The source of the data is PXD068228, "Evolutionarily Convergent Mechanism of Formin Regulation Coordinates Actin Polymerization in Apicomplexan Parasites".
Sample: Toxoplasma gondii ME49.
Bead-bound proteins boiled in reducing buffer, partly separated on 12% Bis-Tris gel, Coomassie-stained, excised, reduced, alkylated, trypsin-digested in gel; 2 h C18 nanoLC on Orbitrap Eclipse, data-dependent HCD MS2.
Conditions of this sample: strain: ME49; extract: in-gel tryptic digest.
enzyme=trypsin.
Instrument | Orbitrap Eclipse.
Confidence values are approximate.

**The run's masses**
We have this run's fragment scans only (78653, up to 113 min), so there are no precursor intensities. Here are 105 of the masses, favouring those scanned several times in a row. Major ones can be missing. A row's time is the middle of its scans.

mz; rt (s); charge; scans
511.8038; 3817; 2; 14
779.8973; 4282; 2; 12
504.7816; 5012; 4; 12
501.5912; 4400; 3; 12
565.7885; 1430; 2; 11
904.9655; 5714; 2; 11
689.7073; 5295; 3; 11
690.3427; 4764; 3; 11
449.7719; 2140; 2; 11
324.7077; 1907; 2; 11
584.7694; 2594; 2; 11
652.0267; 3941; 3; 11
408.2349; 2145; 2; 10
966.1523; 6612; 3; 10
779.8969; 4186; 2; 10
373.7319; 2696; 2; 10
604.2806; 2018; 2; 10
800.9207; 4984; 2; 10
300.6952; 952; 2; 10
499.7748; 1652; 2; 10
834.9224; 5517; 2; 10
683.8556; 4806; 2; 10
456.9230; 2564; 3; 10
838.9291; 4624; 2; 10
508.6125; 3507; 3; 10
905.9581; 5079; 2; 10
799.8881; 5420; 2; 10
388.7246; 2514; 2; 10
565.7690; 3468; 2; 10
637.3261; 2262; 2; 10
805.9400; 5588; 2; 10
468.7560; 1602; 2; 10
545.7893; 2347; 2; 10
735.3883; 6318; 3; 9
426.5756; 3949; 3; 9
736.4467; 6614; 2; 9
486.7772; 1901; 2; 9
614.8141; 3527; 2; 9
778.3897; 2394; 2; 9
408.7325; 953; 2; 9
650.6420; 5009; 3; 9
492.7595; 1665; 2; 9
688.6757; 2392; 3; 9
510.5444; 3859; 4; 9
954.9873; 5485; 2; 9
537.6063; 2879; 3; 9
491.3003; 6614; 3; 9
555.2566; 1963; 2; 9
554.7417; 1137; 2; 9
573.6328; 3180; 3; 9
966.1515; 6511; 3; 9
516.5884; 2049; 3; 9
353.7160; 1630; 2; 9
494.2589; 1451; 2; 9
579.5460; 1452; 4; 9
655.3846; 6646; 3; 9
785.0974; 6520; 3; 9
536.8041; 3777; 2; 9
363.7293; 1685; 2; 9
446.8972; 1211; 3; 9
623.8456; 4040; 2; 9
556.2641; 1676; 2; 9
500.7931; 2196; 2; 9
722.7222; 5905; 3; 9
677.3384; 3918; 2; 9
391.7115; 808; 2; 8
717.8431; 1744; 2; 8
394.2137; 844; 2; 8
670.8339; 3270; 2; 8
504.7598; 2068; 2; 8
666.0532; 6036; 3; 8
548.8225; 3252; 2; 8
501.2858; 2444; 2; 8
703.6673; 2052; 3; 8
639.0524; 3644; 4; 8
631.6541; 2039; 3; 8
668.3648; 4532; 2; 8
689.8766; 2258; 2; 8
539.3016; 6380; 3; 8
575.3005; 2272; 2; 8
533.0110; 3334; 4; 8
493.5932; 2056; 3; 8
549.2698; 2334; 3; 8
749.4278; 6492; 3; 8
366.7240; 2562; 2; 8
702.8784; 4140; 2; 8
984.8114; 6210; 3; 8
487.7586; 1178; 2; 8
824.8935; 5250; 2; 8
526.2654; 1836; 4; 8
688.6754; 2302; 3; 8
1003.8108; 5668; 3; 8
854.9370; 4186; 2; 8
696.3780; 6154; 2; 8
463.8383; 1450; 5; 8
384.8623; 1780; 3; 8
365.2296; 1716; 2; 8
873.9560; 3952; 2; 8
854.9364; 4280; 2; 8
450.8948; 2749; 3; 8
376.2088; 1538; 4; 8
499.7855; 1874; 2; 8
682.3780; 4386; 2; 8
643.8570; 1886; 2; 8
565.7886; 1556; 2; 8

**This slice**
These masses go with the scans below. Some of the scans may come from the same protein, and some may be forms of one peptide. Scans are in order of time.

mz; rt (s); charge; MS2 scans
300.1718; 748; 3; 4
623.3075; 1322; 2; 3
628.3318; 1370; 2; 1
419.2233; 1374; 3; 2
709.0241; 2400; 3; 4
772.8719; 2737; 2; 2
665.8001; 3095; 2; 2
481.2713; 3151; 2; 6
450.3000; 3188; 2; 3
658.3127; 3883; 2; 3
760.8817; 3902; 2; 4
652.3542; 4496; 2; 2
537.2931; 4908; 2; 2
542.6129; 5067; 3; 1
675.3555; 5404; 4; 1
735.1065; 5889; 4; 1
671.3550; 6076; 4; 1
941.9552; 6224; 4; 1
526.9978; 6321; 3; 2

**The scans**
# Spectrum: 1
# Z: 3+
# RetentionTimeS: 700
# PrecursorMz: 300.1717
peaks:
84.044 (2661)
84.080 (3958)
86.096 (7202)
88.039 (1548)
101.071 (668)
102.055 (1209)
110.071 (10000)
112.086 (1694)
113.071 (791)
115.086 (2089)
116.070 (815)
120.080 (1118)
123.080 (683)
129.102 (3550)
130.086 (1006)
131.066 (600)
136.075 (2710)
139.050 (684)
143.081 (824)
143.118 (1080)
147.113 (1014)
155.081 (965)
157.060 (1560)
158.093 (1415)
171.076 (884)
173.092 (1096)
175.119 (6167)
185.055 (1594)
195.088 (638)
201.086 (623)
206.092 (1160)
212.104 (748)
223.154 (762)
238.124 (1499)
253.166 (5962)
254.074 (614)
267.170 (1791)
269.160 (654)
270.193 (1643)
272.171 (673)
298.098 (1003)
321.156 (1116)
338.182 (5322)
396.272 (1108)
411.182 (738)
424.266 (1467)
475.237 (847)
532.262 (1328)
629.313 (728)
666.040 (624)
Fragment matches:
y1 +R	175.119
y2 +Y	338.182
y3 +H	475.237
y3^2+	238.124
y4 +G	532.262
y5 +P	629.313
b2 +LR	270.193
b4 +PG	424.266
y1-NH3	158.093
y2-NH3	321.156
b2-NH3	253.166
a4	396.272
int PG	155.081
int GH	195.088
immonium L/I	86.096
immonium H	110.071
immonium R-NH3	112.086
immonium Y	136.075
Suggested sequence: LRPGHYR
Chance of being right: 0.99
From: Uncharacterized protein (TGME49_238380, A0A125YKM9)

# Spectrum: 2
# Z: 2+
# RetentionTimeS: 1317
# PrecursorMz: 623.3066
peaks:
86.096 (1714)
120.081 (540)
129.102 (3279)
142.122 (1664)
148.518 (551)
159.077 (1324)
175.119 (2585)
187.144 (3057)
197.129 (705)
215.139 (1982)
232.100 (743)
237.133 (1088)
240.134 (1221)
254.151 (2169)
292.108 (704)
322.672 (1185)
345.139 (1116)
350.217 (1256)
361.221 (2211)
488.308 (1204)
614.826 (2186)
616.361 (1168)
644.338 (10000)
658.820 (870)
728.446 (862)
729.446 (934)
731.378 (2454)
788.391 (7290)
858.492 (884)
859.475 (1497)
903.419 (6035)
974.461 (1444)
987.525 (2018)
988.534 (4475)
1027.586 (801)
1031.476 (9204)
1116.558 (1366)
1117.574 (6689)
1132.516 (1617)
Fragment matches:
y1 +R	175.119
y3 +VS	361.221
y6 +PAD	644.338
y6^2+	322.672
y7 +S	731.378
y8 +G	788.391
y9 +D	903.419
y10 +A	974.461
y11 +G	1031.476
y12 +T	1132.516
b2 +LT	215.139
b2-H2O	197.129
b3-H2O	254.151
a2	187.144
int TG	159.077
int TGAD	345.139
immonium L/I	86.096
Suggested sequence: LTGADGSPADVSR
Chance of being right: 0.99
From: Uncharacterized protein (TGME49_238380, A0A125YKM9)

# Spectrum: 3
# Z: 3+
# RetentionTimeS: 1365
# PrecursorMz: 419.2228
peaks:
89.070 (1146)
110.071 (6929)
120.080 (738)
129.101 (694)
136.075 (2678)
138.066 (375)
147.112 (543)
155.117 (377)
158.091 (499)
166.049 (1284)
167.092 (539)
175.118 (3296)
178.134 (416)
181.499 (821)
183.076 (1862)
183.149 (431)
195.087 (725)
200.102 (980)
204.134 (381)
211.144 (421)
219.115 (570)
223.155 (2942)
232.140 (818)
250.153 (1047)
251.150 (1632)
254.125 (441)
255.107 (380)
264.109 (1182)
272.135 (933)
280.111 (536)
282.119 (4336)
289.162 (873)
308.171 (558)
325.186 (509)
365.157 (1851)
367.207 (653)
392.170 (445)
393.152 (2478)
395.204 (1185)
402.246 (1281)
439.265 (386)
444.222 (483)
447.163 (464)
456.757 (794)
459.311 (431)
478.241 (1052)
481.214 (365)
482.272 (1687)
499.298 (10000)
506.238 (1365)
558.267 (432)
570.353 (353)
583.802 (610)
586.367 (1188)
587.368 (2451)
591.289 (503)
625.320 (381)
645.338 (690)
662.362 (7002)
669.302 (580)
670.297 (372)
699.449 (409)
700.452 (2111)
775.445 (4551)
Fragment matches:
y1 +R	175.118
y2 +N	289.162
y3 +L	402.246
y4 +P	499.298
y4^2+	250.153
y5 +Y	662.362
y6 +L	775.445
y7^2+ +H	456.757
b2 +AQ	200.102
b5 +SGH	481.214
y1-NH3	158.091
y2-NH3	272.135
y4-NH3	482.272
y5-NH3	645.338
y10-H2O^2+	583.802
b2-NH3	183.076
int GH-CO	167.092
int PL-CO	183.149
int GH	195.087
int PL	211.144
int HL-CO	223.155
int HL	251.150
int SGH-H2O	264.109
int SGH	282.119
int GHL	308.171
int PLN	325.186
int SGHL	395.204
immonium H	110.071
immonium Y	136.075
Suggested sequence: AQSGHLYPLNR
Chance of being right: 0.99
From: FACT complex subunit SSRP1 (SSRP1, A0A125YVQ6)

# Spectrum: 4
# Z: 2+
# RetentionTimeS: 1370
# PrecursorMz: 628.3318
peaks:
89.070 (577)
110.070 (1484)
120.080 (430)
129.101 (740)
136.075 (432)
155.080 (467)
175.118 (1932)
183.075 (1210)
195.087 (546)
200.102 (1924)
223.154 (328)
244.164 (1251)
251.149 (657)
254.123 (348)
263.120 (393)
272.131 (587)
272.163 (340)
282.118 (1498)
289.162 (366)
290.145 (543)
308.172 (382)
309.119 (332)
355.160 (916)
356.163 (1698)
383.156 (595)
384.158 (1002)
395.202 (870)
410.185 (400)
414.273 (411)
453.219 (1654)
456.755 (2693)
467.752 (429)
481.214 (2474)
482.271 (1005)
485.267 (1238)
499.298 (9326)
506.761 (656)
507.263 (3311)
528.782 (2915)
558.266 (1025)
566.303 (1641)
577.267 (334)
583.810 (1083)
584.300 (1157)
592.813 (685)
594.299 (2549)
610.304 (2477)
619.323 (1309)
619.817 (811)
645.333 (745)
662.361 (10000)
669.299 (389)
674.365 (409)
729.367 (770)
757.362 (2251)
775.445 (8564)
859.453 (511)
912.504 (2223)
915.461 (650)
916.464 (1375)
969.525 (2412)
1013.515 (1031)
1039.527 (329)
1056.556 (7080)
Same neutral mass as scan 3, at another charge and at about the same time. The peaks in common include that scan's b2, b5, y1, y2, y4, y5, y6 and y7^2+.
Fragment matches:
y1 +R	175.118
y2 +N	289.162
y4 +PL	499.298
y5 +Y	662.361
y6 +L	775.445
y7 +H	912.504
y7^2+	456.755
y8 +G	969.525
y8^2+	485.267
y9 +S	1056.556
y9^2+	528.782
y10^2+ +Q	592.813
b2 +AQ	200.102
b5 +SGH	481.214
b6 +L	594.299
b7 +Y	757.362
y2-NH3	272.131
y4-NH3	482.271
y5-NH3	645.333
y9-NH3	1039.527
y10-H2O^2+	583.810
y10-NH3^2+	584.300
b2-NH3	183.075
b6-NH3	577.267
a5	453.219
a6	566.303
a7	729.367
precursor-H2O^2+	619.323
precursor-NH3^2+	619.817
int GH	195.087
int HL-CO	223.154
int HL	251.149
int SGH	282.118
int GHL	308.172
int SGHL	395.202
immonium H	110.070
immonium Y	136.075
Suggested sequence: AQSGHLYPLNR
Chance of being right: 0.99
From: FACT complex subunit SSRP1 (SSRP1, A0A125YVQ6)

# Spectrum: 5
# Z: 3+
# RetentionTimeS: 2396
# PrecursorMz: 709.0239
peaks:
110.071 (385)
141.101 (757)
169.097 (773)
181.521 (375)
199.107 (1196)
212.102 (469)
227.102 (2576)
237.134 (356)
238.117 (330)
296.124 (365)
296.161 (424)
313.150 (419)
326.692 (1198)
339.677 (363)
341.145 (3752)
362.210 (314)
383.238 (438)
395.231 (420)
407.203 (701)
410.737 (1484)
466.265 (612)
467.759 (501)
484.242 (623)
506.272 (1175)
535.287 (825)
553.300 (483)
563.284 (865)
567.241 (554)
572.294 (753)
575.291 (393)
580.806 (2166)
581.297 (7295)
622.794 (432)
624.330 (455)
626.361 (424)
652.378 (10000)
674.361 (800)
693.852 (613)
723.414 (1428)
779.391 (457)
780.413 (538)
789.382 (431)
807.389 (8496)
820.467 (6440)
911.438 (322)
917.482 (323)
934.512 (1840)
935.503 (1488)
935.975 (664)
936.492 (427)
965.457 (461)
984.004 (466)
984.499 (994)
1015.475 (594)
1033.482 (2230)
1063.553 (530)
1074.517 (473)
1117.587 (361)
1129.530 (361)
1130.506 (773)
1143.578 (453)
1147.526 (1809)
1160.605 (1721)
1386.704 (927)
Fragment matches:
y3 +HVK	383.238
y6 +PAT	652.378
y6^2+	326.692
y7 +A	723.414
y7^2+	362.210
y8 +P	820.467
y8^2+	410.737
y9 +N	934.512
y9^2+	467.759
y10 +E	1063.553
y11 +P	1160.605
y11^2+	580.806
y13 +PE	1386.704
y13^2+	693.852
y19^2+	984.004
b6	553.300
b7 +A	624.330
b10 +DPE	965.457
y9-NH3	917.482
y11-NH3	1143.578
y11-NH3^2+	572.294
b3-H2O	238.117
b6-H2O	535.287
int PA-CO	141.101
int PA	169.097
int PT	199.107
int NP	212.102
int PE	227.102
int HV	237.134
int PPT	296.161
int PEN	341.145
int PPTV	395.231
int PATH	407.203
int PPTVA	466.265
int PTVAD	484.242
int PATHV	506.272
int PEPEN	567.241
int PAPATH	575.291
int PPTVAD	581.297
immonium H	110.071
y19^2+ 13C	984.499
Suggested sequence: ASPPTVADPEPENPAPATHVK
Chance of being right: 0.99
From: Uncharacterized protein (TGME49_238380, A0A125YKM9)

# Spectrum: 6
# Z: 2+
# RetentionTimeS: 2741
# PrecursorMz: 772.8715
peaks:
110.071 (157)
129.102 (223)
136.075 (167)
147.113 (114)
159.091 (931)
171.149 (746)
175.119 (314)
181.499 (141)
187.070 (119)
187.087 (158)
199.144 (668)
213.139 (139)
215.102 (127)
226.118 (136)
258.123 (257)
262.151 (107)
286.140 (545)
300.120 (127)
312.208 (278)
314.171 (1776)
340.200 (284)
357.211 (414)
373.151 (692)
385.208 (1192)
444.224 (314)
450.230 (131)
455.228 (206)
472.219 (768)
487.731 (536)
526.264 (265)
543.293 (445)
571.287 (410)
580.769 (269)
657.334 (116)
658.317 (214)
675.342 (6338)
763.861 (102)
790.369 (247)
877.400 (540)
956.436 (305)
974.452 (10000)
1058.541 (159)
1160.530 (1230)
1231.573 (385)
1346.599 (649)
Fragment matches:
y1 +R	175.119
y2 +S	262.151
y4 +ST	450.230
y6 +PQ	675.342
y7 +D	790.369
y8 +S	877.400
y9 +P	974.452
y9^2+	487.731
y10 +W	1160.530
y10^2+	580.769
y11 +A	1231.573
y12 +D	1346.599
b2 +VV	199.144
b3 +D	314.171
b4 +A	385.208
b5 +W	571.287
y6-H2O	657.334
y6-NH3	658.317
y9-H2O	956.436
a2	171.149
a4	357.211
a5	543.293
precursor-H2O^2+	763.861
int DA	187.070
int VD	215.102
int PQ	226.118
int AW	258.123
int VDA	286.140
int PSD	300.120
int DAW	373.151
int VDAW	472.219
immonium W	159.091
Suggested sequence: VVDAWPSDPQSTSR
Chance of being right: 0.99
From: Uncharacterized protein (TGME49_238380, A0A125YKM9)

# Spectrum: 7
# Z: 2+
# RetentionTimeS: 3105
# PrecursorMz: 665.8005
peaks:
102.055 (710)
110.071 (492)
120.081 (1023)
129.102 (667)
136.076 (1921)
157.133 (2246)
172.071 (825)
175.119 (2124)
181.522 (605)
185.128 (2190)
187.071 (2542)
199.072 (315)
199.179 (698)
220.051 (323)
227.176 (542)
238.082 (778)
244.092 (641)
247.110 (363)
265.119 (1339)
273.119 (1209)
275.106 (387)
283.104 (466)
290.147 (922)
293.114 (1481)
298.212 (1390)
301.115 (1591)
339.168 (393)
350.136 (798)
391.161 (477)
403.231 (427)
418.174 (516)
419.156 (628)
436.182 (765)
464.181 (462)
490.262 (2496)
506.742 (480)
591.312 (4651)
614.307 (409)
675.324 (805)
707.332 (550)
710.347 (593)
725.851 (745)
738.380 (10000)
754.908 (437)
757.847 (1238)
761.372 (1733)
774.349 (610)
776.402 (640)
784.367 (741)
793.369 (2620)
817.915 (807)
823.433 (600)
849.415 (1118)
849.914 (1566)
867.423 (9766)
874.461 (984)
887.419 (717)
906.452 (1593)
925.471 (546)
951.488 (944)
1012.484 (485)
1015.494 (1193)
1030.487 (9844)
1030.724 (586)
Fragment matches:
y1 +R	175.119
y2 +D	290.147
y3 +I	403.231
y4 +S	490.262
y5 +T	591.312
y6 +F	738.380
y7 +E	867.423
y8 +Y	1030.487
b3 +GGG	172.071
b4 +E	301.115
b5 +Y	464.181
y2-NH3	273.119
y7-H2O	849.415
y8-H2O	1012.484
y8-H2O^2+	506.742
b4-H2O	283.104
a5	436.182
int GE	187.071
int GGE	244.092
int EY-CO	265.119
int EY	293.114
int GEY	350.136
immonium E	102.055
immonium F	120.081
immonium Y	136.076
Suggested sequence: GGGEYEFTSIDR
Chance of being right: 0.99
From: FACT complex subunit SSRP1 (SSRP1, A0A125YVQ6)

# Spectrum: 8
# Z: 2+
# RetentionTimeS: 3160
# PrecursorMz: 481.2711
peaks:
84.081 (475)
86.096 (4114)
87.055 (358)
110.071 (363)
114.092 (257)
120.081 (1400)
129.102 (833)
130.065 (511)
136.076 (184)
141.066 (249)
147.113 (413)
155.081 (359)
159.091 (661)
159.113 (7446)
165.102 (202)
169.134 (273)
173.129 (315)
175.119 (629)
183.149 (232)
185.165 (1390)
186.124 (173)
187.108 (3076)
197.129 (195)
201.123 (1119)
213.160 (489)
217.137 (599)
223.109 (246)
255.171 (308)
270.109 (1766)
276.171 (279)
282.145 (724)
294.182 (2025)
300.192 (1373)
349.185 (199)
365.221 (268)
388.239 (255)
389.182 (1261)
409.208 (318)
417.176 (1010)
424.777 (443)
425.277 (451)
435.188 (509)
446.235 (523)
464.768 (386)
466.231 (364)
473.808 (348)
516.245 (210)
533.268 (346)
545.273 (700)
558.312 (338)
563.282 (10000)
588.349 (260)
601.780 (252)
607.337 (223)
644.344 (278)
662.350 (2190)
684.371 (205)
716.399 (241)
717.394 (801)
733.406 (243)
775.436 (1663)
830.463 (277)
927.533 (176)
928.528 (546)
Fragment matches:
y1 +K	147.113
y2 +F	294.182
y3 +D	409.208
y4 +G	466.231
y5 +P	563.282
y5^2+	282.145
y6 +V	662.350
y7 +I	775.436
b2 +SV	187.108
b3 +I	300.192
y1-H2O	129.102
y2-H2O	276.171
y5-H2O	545.273
y6-H2O	644.344
a2	159.113
int PG	155.081
int VP-CO	169.134
int VI-CO	185.165
int VP	197.129
int VI	213.160
int PGD	270.109
int PGDF	417.176
immonium K-NH3	84.081
immonium L/I	86.096
immonium F	120.081
Suggested sequence: SVIVPGDFK
Chance of being right: 0.99
From: FACT complex subunit SSRP1 (SSRP1, A0A125YVQ6)

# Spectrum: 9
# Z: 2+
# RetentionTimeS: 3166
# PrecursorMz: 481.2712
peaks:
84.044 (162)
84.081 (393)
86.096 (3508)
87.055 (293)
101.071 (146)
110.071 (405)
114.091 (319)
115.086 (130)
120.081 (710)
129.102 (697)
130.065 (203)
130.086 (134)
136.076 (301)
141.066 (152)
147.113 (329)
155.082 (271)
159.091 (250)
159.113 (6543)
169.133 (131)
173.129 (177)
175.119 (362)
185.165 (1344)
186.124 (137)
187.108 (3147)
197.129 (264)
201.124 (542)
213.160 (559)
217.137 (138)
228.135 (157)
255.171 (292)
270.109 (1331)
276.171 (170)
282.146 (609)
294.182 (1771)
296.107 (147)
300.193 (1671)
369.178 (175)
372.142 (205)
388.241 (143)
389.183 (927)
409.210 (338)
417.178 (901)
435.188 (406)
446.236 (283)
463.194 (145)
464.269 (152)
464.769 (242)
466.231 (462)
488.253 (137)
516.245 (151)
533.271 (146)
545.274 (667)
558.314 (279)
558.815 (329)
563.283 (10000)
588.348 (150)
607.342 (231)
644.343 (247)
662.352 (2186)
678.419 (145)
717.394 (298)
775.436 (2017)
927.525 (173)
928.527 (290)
Same precursor as scan 8 and at about the same time. Shared peaks include that scan's y1, y2, y3, y4, y5, y5^2+, y6 and y7.
Fragment matches:
y1 +K	147.113
y2 +F	294.182
y3 +D	409.210
y4 +G	466.231
y5 +P	563.283
y5^2+	282.146
y6 +V	662.352
y7 +I	775.436
b2 +SV	187.108
b3 +I	300.193
y1-H2O	129.102
y1-NH3	130.086
y2-H2O	276.171
y5-H2O	545.274
y6-H2O	644.343
a2	159.113
int PG	155.082
int VP-CO	169.133
int VI-CO	185.165
int VP	197.129
int VI	213.160
int PGD	270.109
int VPGD	369.178
int PGDF	417.178
immonium K-NH3	84.081
immonium L/I	86.096
immonium F	120.081
Suggested sequence: SVIVPGDFK
Chance of being right: 0.99
From: FACT complex subunit SSRP1 (SSRP1, A0A125YVQ6)

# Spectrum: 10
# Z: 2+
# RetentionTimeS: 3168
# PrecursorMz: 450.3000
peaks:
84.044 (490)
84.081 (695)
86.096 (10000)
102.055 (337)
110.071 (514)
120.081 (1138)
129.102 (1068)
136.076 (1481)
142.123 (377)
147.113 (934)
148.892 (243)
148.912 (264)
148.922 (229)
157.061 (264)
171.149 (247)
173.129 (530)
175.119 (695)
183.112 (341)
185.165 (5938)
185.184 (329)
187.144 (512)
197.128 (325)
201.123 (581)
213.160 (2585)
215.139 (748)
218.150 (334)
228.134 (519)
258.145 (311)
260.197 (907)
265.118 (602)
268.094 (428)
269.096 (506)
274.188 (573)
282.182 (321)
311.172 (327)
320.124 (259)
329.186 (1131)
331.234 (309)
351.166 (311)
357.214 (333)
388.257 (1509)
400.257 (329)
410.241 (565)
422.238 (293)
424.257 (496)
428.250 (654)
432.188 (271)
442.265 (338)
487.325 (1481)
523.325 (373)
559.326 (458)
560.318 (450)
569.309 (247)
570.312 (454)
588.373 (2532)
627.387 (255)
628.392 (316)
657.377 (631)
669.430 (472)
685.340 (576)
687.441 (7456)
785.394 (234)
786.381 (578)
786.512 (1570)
Fragment matches:
y1 +K	147.113
y2 +L	260.197
y3 +A	331.234
y4 +G	388.257
y5 +V	487.325
y6 +T	588.373
y7 +V	687.441
y8 +V	786.512
b2 +IV	213.160
y1-H2O	129.102
y7-H2O	669.430
a2	185.165
int VT-CO	173.129
int VT-H2O	183.112
int VT	201.123
int VGA	228.134
int TVG	258.145
int VTVG	357.214
immonium K-NH3	84.081
immonium L/I	86.096
Suggested sequence: IVVTVGALK
Chance of being right: 0.99
From: Uncharacterized protein (TGME49_238380, A0A125YKM9)

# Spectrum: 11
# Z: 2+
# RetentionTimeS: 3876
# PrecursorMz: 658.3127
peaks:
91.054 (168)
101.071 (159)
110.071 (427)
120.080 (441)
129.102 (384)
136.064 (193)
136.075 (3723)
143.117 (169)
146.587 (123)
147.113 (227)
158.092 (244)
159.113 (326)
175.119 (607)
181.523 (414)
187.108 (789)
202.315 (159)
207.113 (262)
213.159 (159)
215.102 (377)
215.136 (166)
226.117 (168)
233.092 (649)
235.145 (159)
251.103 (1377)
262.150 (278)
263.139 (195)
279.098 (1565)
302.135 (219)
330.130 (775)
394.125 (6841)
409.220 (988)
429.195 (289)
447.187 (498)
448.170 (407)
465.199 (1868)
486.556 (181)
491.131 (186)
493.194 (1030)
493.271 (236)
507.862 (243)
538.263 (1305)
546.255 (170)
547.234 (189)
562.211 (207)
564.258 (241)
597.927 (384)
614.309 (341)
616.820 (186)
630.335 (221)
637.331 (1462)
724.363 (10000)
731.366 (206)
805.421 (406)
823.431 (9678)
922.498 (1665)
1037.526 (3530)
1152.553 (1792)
Fragment matches:
y1 +R	175.119
y2 +S	262.150
y3 +F	409.220
y4 +E	538.263
y5 +V	637.331
y6 +S	724.363
y7 +V	823.431
y8 +V	922.498
y9 +D	1037.526
y10 +D	1152.553
b2 +YD	279.098
b3 +D	394.125
b4 +V	493.194
y1-NH3	158.092
y7-H2O	805.421
a2	251.103
a4	465.199
int VS-CO	159.113
int VS	187.108
int DV	215.102
int DDV	330.130
int DDVV	429.195
immonium F	120.080
immonium Y	136.075
Suggested sequence: YDDVVSVEFSR
Chance of being right: 0.99
From: FACT complex subunit SSRP1 (SSRP1, A0A125YVQ6)

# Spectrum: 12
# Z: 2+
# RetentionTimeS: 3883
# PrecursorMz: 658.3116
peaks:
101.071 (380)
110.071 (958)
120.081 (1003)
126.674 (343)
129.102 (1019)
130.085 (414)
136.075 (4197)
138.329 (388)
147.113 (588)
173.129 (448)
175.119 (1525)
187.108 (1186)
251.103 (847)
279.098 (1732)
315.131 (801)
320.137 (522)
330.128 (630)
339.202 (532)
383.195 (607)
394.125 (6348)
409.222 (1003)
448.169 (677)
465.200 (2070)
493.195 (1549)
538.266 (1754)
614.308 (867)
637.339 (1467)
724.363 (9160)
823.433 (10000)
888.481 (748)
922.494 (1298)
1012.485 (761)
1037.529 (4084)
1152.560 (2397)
Same precursor as scan 11 and at about the same time. Recurring here: that scan's y3, y4, y5, y6, y7, y8, y9 and y10.
Fragment matches:
y1 +R	175.119
y3 +FS	409.222
y4 +E	538.266
y5 +V	637.339
y6 +S	724.363
y7 +V	823.433
y8 +V	922.494
y9 +D	1037.529
y10 +D	1152.560
b2 +YD	279.098
b3 +D	394.125
b4 +V	493.195
a2	251.103
a4	465.200
int VS	187.108
int DDV	330.128
immonium F	120.081
immonium Y	136.075
Suggested sequence: YDDVVSVEFSR
Chance of being right: 0.99
From: FACT complex subunit SSRP1 (SSRP1, A0A125YVQ6)

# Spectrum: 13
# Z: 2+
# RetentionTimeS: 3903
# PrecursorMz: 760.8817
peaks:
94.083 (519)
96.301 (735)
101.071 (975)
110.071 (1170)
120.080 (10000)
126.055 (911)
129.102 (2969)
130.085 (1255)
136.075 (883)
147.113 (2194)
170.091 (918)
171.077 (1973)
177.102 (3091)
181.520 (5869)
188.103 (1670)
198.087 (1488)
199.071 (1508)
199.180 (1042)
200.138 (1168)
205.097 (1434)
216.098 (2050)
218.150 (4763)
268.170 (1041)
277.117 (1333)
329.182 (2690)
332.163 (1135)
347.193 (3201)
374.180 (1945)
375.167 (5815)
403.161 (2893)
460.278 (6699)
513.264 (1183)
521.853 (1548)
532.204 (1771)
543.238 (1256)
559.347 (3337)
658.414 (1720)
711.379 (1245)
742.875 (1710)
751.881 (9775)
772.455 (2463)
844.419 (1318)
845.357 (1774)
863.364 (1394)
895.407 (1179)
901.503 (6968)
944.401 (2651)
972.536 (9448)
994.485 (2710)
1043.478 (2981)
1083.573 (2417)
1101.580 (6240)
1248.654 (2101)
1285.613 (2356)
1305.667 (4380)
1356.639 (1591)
Fragment matches:
y1 +K	147.113
y2 +A	218.150
y3 +E	347.193
y4 +L	460.278
y5 +V	559.347
y6 +V	658.414
y7 +N	772.455
y8 +E	901.503
y9 +A	972.536
y10 +E	1101.580
y11 +F	1248.654
y12 +G	1305.667
b2 +QS	216.098
b8	863.364
y1-H2O	129.102
y1-NH3	130.085
y2-H2O	200.138
y3-H2O	329.182
y10-H2O	1083.573
b2-H2O	198.087
b2-NH3	199.071
b4-NH3	403.161
b5-NH3	532.204
b10-H2O	1043.478
b12-H2O	1285.613
b13-H2O	1356.639
a1	101.071
a2	188.103
precursor-H2O^2+	751.881
int GF-CO	177.102
int GF	205.097
int FE	277.117
immonium F	120.080
Suggested sequence: QSGFEAENVVLEAK
Chance of being right: 0.99
From: Uncharacterized protein (TGME49_238380, A0A125YKM9)

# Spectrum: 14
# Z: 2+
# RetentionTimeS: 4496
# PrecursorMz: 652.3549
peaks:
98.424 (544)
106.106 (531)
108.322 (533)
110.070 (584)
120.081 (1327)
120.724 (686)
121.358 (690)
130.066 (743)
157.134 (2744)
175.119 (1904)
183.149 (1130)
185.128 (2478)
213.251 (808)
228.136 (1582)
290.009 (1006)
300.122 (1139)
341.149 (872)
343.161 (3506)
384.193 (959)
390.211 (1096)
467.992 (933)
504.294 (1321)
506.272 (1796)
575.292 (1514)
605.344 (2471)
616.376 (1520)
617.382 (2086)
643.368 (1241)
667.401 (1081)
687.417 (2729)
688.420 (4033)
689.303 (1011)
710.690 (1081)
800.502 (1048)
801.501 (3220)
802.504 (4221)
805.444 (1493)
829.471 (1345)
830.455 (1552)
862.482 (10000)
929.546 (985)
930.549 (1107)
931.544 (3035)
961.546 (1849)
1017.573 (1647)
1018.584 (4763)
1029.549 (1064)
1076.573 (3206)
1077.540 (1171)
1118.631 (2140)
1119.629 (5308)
Fragment matches:
y1 +R	175.119
y4 +SPF	506.272
y5 +V	605.344
y7 +SI	805.444
y8 +G	862.482
y9 +V	961.546
y10 +D	1076.573
b2 +LN	228.136
b3 +D	343.161
immonium F	120.081
Suggested sequence: LNDVGSIVSPFR
Chance of being right: 0.99
From: Uncharacterized protein (TGME49_238380, A0A125YKM9)

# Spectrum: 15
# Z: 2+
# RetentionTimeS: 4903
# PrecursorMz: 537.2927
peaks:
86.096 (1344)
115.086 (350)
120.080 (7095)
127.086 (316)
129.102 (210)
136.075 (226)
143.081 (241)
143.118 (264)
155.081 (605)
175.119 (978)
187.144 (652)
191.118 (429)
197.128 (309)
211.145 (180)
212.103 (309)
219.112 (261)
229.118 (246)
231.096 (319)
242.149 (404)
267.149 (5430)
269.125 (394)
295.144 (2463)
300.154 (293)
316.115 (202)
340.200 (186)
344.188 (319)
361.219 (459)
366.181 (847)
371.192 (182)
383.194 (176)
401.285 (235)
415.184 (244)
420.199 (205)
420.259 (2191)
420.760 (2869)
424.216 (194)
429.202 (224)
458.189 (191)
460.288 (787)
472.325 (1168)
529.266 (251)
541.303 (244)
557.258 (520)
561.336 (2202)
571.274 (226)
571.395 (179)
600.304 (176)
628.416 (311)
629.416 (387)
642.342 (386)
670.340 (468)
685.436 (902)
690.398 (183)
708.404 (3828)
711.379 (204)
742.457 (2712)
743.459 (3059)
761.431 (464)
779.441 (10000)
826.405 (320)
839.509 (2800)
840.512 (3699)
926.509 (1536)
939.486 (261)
Fragment matches:
y1 +R	175.119
y3 +SV	361.219
y4 +V	460.288
y5 +T	561.336
y6 +F	708.404
y7 +A	779.441
y8 +F	926.509
b2 +FF	295.144
b3 +A	366.181
y6-H2O	690.398
y7-H2O	761.431
a2	267.149
int FA-CO	191.118
int FA	219.112
immonium F	120.080
Suggested sequence: FFAFTVSVR
Chance of being right: 0.99
From: FACT complex subunit SSRP1 (SSRP1, A0A125YVQ6)

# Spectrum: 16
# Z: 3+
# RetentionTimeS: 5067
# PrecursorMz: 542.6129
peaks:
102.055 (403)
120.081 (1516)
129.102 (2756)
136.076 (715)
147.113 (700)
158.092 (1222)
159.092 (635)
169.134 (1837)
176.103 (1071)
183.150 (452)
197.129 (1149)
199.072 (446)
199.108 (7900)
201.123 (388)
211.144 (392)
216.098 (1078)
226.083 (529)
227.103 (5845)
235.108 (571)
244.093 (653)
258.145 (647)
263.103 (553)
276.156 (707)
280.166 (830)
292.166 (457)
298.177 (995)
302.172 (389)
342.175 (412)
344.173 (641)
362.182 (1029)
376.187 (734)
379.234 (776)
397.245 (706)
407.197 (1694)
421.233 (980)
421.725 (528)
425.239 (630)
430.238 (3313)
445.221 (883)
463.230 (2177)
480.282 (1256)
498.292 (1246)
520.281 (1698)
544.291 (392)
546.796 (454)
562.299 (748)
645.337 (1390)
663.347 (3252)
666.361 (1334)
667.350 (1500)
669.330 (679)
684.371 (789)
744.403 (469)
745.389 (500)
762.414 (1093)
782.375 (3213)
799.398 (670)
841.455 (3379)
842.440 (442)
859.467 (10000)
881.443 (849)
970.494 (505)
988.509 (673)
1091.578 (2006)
Fragment matches:
y1 +K	147.113
y2 +E	276.156
y3 +M	407.197
y4 +L	520.281
y5 +F	667.350
y6 +D	782.375
y7 +V	881.443
y9 +PL	1091.578
b2 +NE	244.093
b6	745.389
y1-H2O	129.102
y2-H2O	258.145
b2-H2O	226.083
a2	216.098
int DFL	376.187
int PLVD	425.239
immonium E	102.055
immonium F	120.081
immonium Y	136.076
Suggested sequence: NEYKPLVDFLMEK
Chance of being right: 0.99
From: FACT complex subunit SSRP1 (SSRP1, A0A125YVQ6)

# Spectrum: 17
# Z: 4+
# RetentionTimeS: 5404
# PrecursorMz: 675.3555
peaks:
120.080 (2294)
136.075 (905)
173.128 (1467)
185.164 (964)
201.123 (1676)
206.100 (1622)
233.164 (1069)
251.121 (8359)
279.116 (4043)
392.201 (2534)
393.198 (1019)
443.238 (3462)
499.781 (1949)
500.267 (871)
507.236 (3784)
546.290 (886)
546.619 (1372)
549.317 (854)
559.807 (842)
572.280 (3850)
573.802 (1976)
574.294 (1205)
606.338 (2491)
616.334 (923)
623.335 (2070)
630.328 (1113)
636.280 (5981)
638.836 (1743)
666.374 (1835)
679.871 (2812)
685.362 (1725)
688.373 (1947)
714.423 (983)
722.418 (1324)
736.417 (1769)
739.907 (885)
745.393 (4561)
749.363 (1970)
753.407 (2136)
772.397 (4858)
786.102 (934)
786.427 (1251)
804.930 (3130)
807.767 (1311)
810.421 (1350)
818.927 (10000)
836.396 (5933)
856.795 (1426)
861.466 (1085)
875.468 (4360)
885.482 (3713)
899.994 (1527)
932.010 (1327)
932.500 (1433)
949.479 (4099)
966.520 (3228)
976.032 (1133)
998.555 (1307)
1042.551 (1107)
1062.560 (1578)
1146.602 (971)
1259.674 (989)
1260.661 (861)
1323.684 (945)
Fragment matches:
y4	507.236
y5 +E	636.280
y6 +L	749.363
y7 +S	836.396
y8 +L	949.479
y9 +I	1062.560
y11 +NF	1323.684
b2 +MF	279.116
b3 +L	392.201
b9	1042.551
b11^2+ +PH	638.836
b12^2+ +V	688.373
b13^2+ +N	745.393
b14^2+ +F	818.927
b14^3+	546.290
b15^2+ +I	875.468
b16^2+ +L	932.010
y4-CH4SO	443.238
y5-CH4SO	572.280
y6-CH4SO	685.362
y7-CH4SO	772.397
y8-CH4SO	885.482
y11-CH4SO	1259.674
b11-NH3^2+	630.328
b14-NH3^2+	810.421
b17-H2O^2+	966.520
a2	251.121
int LS-CO	173.128
int LS	201.123
immonium F	120.080
b14^3+ 13C	546.619
Suggested sequence: MFLVPRPNSPHVNFILSLENAM[Oxidation]R
Chance of being right: 0.99
From: FACT complex subunit SSRP1 (SSRP1, A0A125YVQ6)

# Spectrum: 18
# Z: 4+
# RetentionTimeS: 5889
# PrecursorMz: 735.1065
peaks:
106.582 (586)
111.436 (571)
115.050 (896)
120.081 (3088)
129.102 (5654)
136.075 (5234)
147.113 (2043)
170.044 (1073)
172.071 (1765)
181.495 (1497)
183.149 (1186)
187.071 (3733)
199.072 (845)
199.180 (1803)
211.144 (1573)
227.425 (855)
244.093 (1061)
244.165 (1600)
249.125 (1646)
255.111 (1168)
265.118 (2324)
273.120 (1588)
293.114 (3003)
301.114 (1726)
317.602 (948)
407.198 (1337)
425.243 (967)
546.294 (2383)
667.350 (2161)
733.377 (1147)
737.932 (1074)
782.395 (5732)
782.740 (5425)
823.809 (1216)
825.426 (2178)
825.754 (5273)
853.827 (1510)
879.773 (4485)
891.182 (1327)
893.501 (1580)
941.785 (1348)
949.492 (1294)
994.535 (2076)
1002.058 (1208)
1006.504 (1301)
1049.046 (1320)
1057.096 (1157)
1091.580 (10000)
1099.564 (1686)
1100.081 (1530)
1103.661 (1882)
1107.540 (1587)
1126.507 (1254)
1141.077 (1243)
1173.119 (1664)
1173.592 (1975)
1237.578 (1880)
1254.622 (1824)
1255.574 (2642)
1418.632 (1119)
Against scan 16, the neutral mass is about 1311.58 Da heavier. Shared peaks include scan 16's y1, y3, y5 and y9.
Fragment matches:
y1 +K	147.113
y3 +ME	407.198
y5 +FL	667.350
y8 +LVD	994.535
y9 +P	1091.580
y9^2+	546.294
y17^2+	1049.046
y18^2+ +T	1099.564
y18^3+	733.377
y19^3+ +F	782.395
y20^3+ +E	825.426
y21^3+ +Y	879.773
y23^3+ +GE	941.785
b2 +GG	115.050
b3 +G	172.071
b4 +E	301.114
y1-H2O	129.102
a4	273.120
int PL-CO	183.149
int GE	187.071
int PL	211.144
int NE	244.093
int FT	249.125
int EY-CO	265.118
int EY	293.114
immonium F	120.081
immonium Y	136.075
y20^3+ 13C	825.754
Suggested sequence: GGGEYEFTSIDRNEYKPLVDFLMEK
Chance of being right: 0.99
From: FACT complex subunit SSRP1 (SSRP1, A0A125YVQ6)

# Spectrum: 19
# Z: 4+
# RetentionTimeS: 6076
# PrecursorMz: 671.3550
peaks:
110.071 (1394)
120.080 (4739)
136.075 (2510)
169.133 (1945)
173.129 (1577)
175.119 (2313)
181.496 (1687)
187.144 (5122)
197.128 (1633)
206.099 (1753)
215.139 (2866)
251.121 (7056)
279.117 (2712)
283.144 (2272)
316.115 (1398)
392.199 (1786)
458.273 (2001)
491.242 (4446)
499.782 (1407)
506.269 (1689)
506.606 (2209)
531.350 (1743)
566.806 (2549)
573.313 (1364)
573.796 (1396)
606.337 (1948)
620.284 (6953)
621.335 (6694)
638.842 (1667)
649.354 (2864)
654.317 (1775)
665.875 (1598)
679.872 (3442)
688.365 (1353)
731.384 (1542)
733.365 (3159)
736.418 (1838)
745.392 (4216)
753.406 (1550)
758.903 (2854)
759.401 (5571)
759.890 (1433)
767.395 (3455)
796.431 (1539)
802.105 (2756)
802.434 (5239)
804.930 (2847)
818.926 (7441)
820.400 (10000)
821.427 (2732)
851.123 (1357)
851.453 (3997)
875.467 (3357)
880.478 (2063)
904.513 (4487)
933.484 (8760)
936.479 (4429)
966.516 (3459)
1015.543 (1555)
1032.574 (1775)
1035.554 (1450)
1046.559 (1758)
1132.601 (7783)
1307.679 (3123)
Relative to scan 17, the neutral mass is about 16.00 Da lighter. The peaks in common include scan 17's b2, b3, b11^2+, b12^2+, b13^2+, b14^2+ and b15^2+. Shifted by that mass: scan 17's y4 to 491.242, y5 to 620.284, y6 to 733.365, y7 to 820.400, y8 to 933.484.
Fragment matches:
y1 +R	175.119
y4 +NAM	491.242
y5 +E	620.284
y6 +L	733.365
y7 +S	820.400
y8 +L	933.484
y9 +I	1046.559
y11 +NF	1307.679
y21^3+	802.105
y22^3+ +F	851.123
b2 +MF	279.117
b3 +L	392.199
b11^2+	638.842
b12^2+ +V	688.365
b13^2+ +N	745.392
b14^2+ +F	818.926
b15^2+ +I	875.467
b19^3+	731.384
b17-H2O^2+	966.516
a2	251.121
int VP-CO	169.133
int VP	197.128
immonium H	110.071
immonium F	120.080
y21^3+ 13C	802.434
y22^3+ 13C	851.453
Suggested sequence: MFLVPRPNSPHVNFILSLENAMR
Chance of being right: 0.99
From: FACT complex subunit SSRP1 (SSRP1, A0A125YVQ6)

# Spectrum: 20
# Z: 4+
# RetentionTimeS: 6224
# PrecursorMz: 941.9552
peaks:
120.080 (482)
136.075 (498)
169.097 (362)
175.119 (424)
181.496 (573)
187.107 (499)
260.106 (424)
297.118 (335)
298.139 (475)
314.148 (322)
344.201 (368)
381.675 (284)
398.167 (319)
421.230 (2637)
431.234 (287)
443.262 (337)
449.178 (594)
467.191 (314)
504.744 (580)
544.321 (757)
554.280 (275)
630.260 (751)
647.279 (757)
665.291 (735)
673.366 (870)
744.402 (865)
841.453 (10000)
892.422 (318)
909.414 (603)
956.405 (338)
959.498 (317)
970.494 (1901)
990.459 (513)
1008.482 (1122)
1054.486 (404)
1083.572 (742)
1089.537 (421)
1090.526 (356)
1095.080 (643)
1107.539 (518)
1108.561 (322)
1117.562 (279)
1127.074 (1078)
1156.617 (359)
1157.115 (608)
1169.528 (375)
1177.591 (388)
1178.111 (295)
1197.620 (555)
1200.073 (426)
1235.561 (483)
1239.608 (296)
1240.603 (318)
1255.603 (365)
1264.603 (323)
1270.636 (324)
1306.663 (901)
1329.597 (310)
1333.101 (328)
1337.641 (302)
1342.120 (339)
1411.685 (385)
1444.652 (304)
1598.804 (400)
Fragment matches:
y1 +R	175.119
y3 +QQ	431.234
y4 +L	544.321
y5 +E	673.366
y6 +A	744.402
y7 +P	841.453
y7^2+	421.230
y8 +E	970.494
y9 +L	1083.572
y10 +N	1197.620
y21^2+	1200.073
b3 +QGQ	314.148
b6 +TSY	665.291
b8 +PF	909.414
b9 +V	1008.482
b10 +V	1107.539
y22-NH3^2+	1255.603
b3-NH3	297.118
b4-NH3	398.167
b6-H2O	647.279
b9-H2O	990.459
b10-H2O	1089.537
b10-NH3	1090.526
b24-NH3^2+	1333.101
int PA	169.097
int SV	187.107
int MQ	260.106
int EPA	298.139
immonium F	120.080
immonium Y	136.075
Suggested sequence: QGQTSYPFVVMQFDSESVHSVDVNLEPAELQQR
Chance of being right: 0.90
From: FACT complex subunit SSRP1 (SSRP1, A0A125YVQ6)

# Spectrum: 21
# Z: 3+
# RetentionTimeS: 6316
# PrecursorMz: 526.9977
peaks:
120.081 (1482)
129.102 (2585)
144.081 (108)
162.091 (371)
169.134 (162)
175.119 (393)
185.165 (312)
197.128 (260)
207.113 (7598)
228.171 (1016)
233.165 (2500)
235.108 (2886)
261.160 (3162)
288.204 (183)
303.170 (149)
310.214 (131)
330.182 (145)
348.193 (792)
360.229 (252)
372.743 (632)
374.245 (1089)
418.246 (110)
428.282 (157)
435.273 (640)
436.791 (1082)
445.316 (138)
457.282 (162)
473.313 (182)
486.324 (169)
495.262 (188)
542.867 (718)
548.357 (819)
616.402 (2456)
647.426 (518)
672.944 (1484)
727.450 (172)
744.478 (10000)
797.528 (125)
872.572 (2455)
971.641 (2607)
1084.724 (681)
Fragment matches:
y1 +R	175.119
y2 +I	288.204
y3 +F	435.273
y4 +I	548.357
y5 +V	647.426
y6 +P	744.478
y6^2+	372.743
y7 +K	872.572
y7^2+	436.791
y8 +V	971.641
y8^2+	486.324
y9 +I	1084.724
y9^2+	542.867
y10^2+ +F	616.402
y11^2+ +L	672.944
b2 +SF	235.108
b3 +L	348.193
b4 +F	495.262
y3-NH3	418.246
y6-NH3	727.450
b3-H2O	330.182
a2	207.113
int PV-CO	169.134
int PV	197.128
int VK	228.171
int FL-CO	233.165
int FL	261.160
int PVI	310.214
int FIV	360.229
int LFI	374.245
int PVIF	457.282
int LFIV	473.313
immonium F	120.081
Suggested sequence: SFLFIVKPVIFIR
Chance of being right: 0.99
From: FACT complex subunit SSRP1 (SSRP1, A0A125YVQ6)

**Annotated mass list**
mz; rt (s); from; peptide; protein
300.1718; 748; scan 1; LRPGHYR; Uncharacterized protein (A0A125YKM9)
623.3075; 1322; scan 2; LTGADGSPADVSR; Uncharacterized protein (A0A125YKM9)
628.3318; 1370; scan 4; AQSGHLYPLNR; SSRP1
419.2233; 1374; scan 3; AQSGHLYPLNR; SSRP1
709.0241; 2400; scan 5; ASPPTVADPEPENPAPATHVK; Uncharacterized protein (A0A125YKM9)
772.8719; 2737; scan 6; VVDAWPSDPQSTSR; Uncharacterized protein (A0A125YKM9)
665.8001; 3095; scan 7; GGGEYEFTSIDR; SSRP1
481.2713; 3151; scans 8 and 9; SVIVPGDFK; SSRP1
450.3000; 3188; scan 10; IVVTVGALK; Uncharacterized protein (A0A125YKM9)
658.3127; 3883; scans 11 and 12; YDDVVSVEFSR; SSRP1
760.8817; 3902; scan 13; QSGFEAENVVLEAK; Uncharacterized protein (A0A125YKM9)
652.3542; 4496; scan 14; LNDVGSIVSPFR; Uncharacterized protein (A0A125YKM9)
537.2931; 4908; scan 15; FFAFTVSVR; SSRP1
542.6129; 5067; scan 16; NEYKPLVDFLMEK; SSRP1
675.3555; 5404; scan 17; MFLVPRPNSPHVNFILSLENAM[Oxidation]R; SSRP1
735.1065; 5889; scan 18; GGGEYEFTSIDRNEYKPLVDFLMEK; SSRP1
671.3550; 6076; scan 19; MFLVPRPNSPHVNFILSLENAMR; SSRP1
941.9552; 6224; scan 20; QGQTSYPFVVMQFDSESVHSVDVNLEPAELQQR; SSRP1
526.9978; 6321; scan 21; SFLFIVKPVIFIR; SSRP1

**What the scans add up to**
- Scans 1, 2, 5, 6, 10, 13 and 14: 7 peptides of Uncharacterized protein (TGME49_238380, A0A125YKM9). These scans cover residues 34-40, 68-81, 140-160, 176-188, 280-288, 381-392 and 412-425 of its 880 residues.
- Scans 3, 4, 7, 8, 9, 11, 12, 15, 16, 17, 18, 19, 20 and 21: 10 peptides of FACT complex subunit SSRP1 (SSRP1, A0A125YVQ6). These scans cover residues 271-326, 351-359, 373-407 and 416-449 of its 539 residues.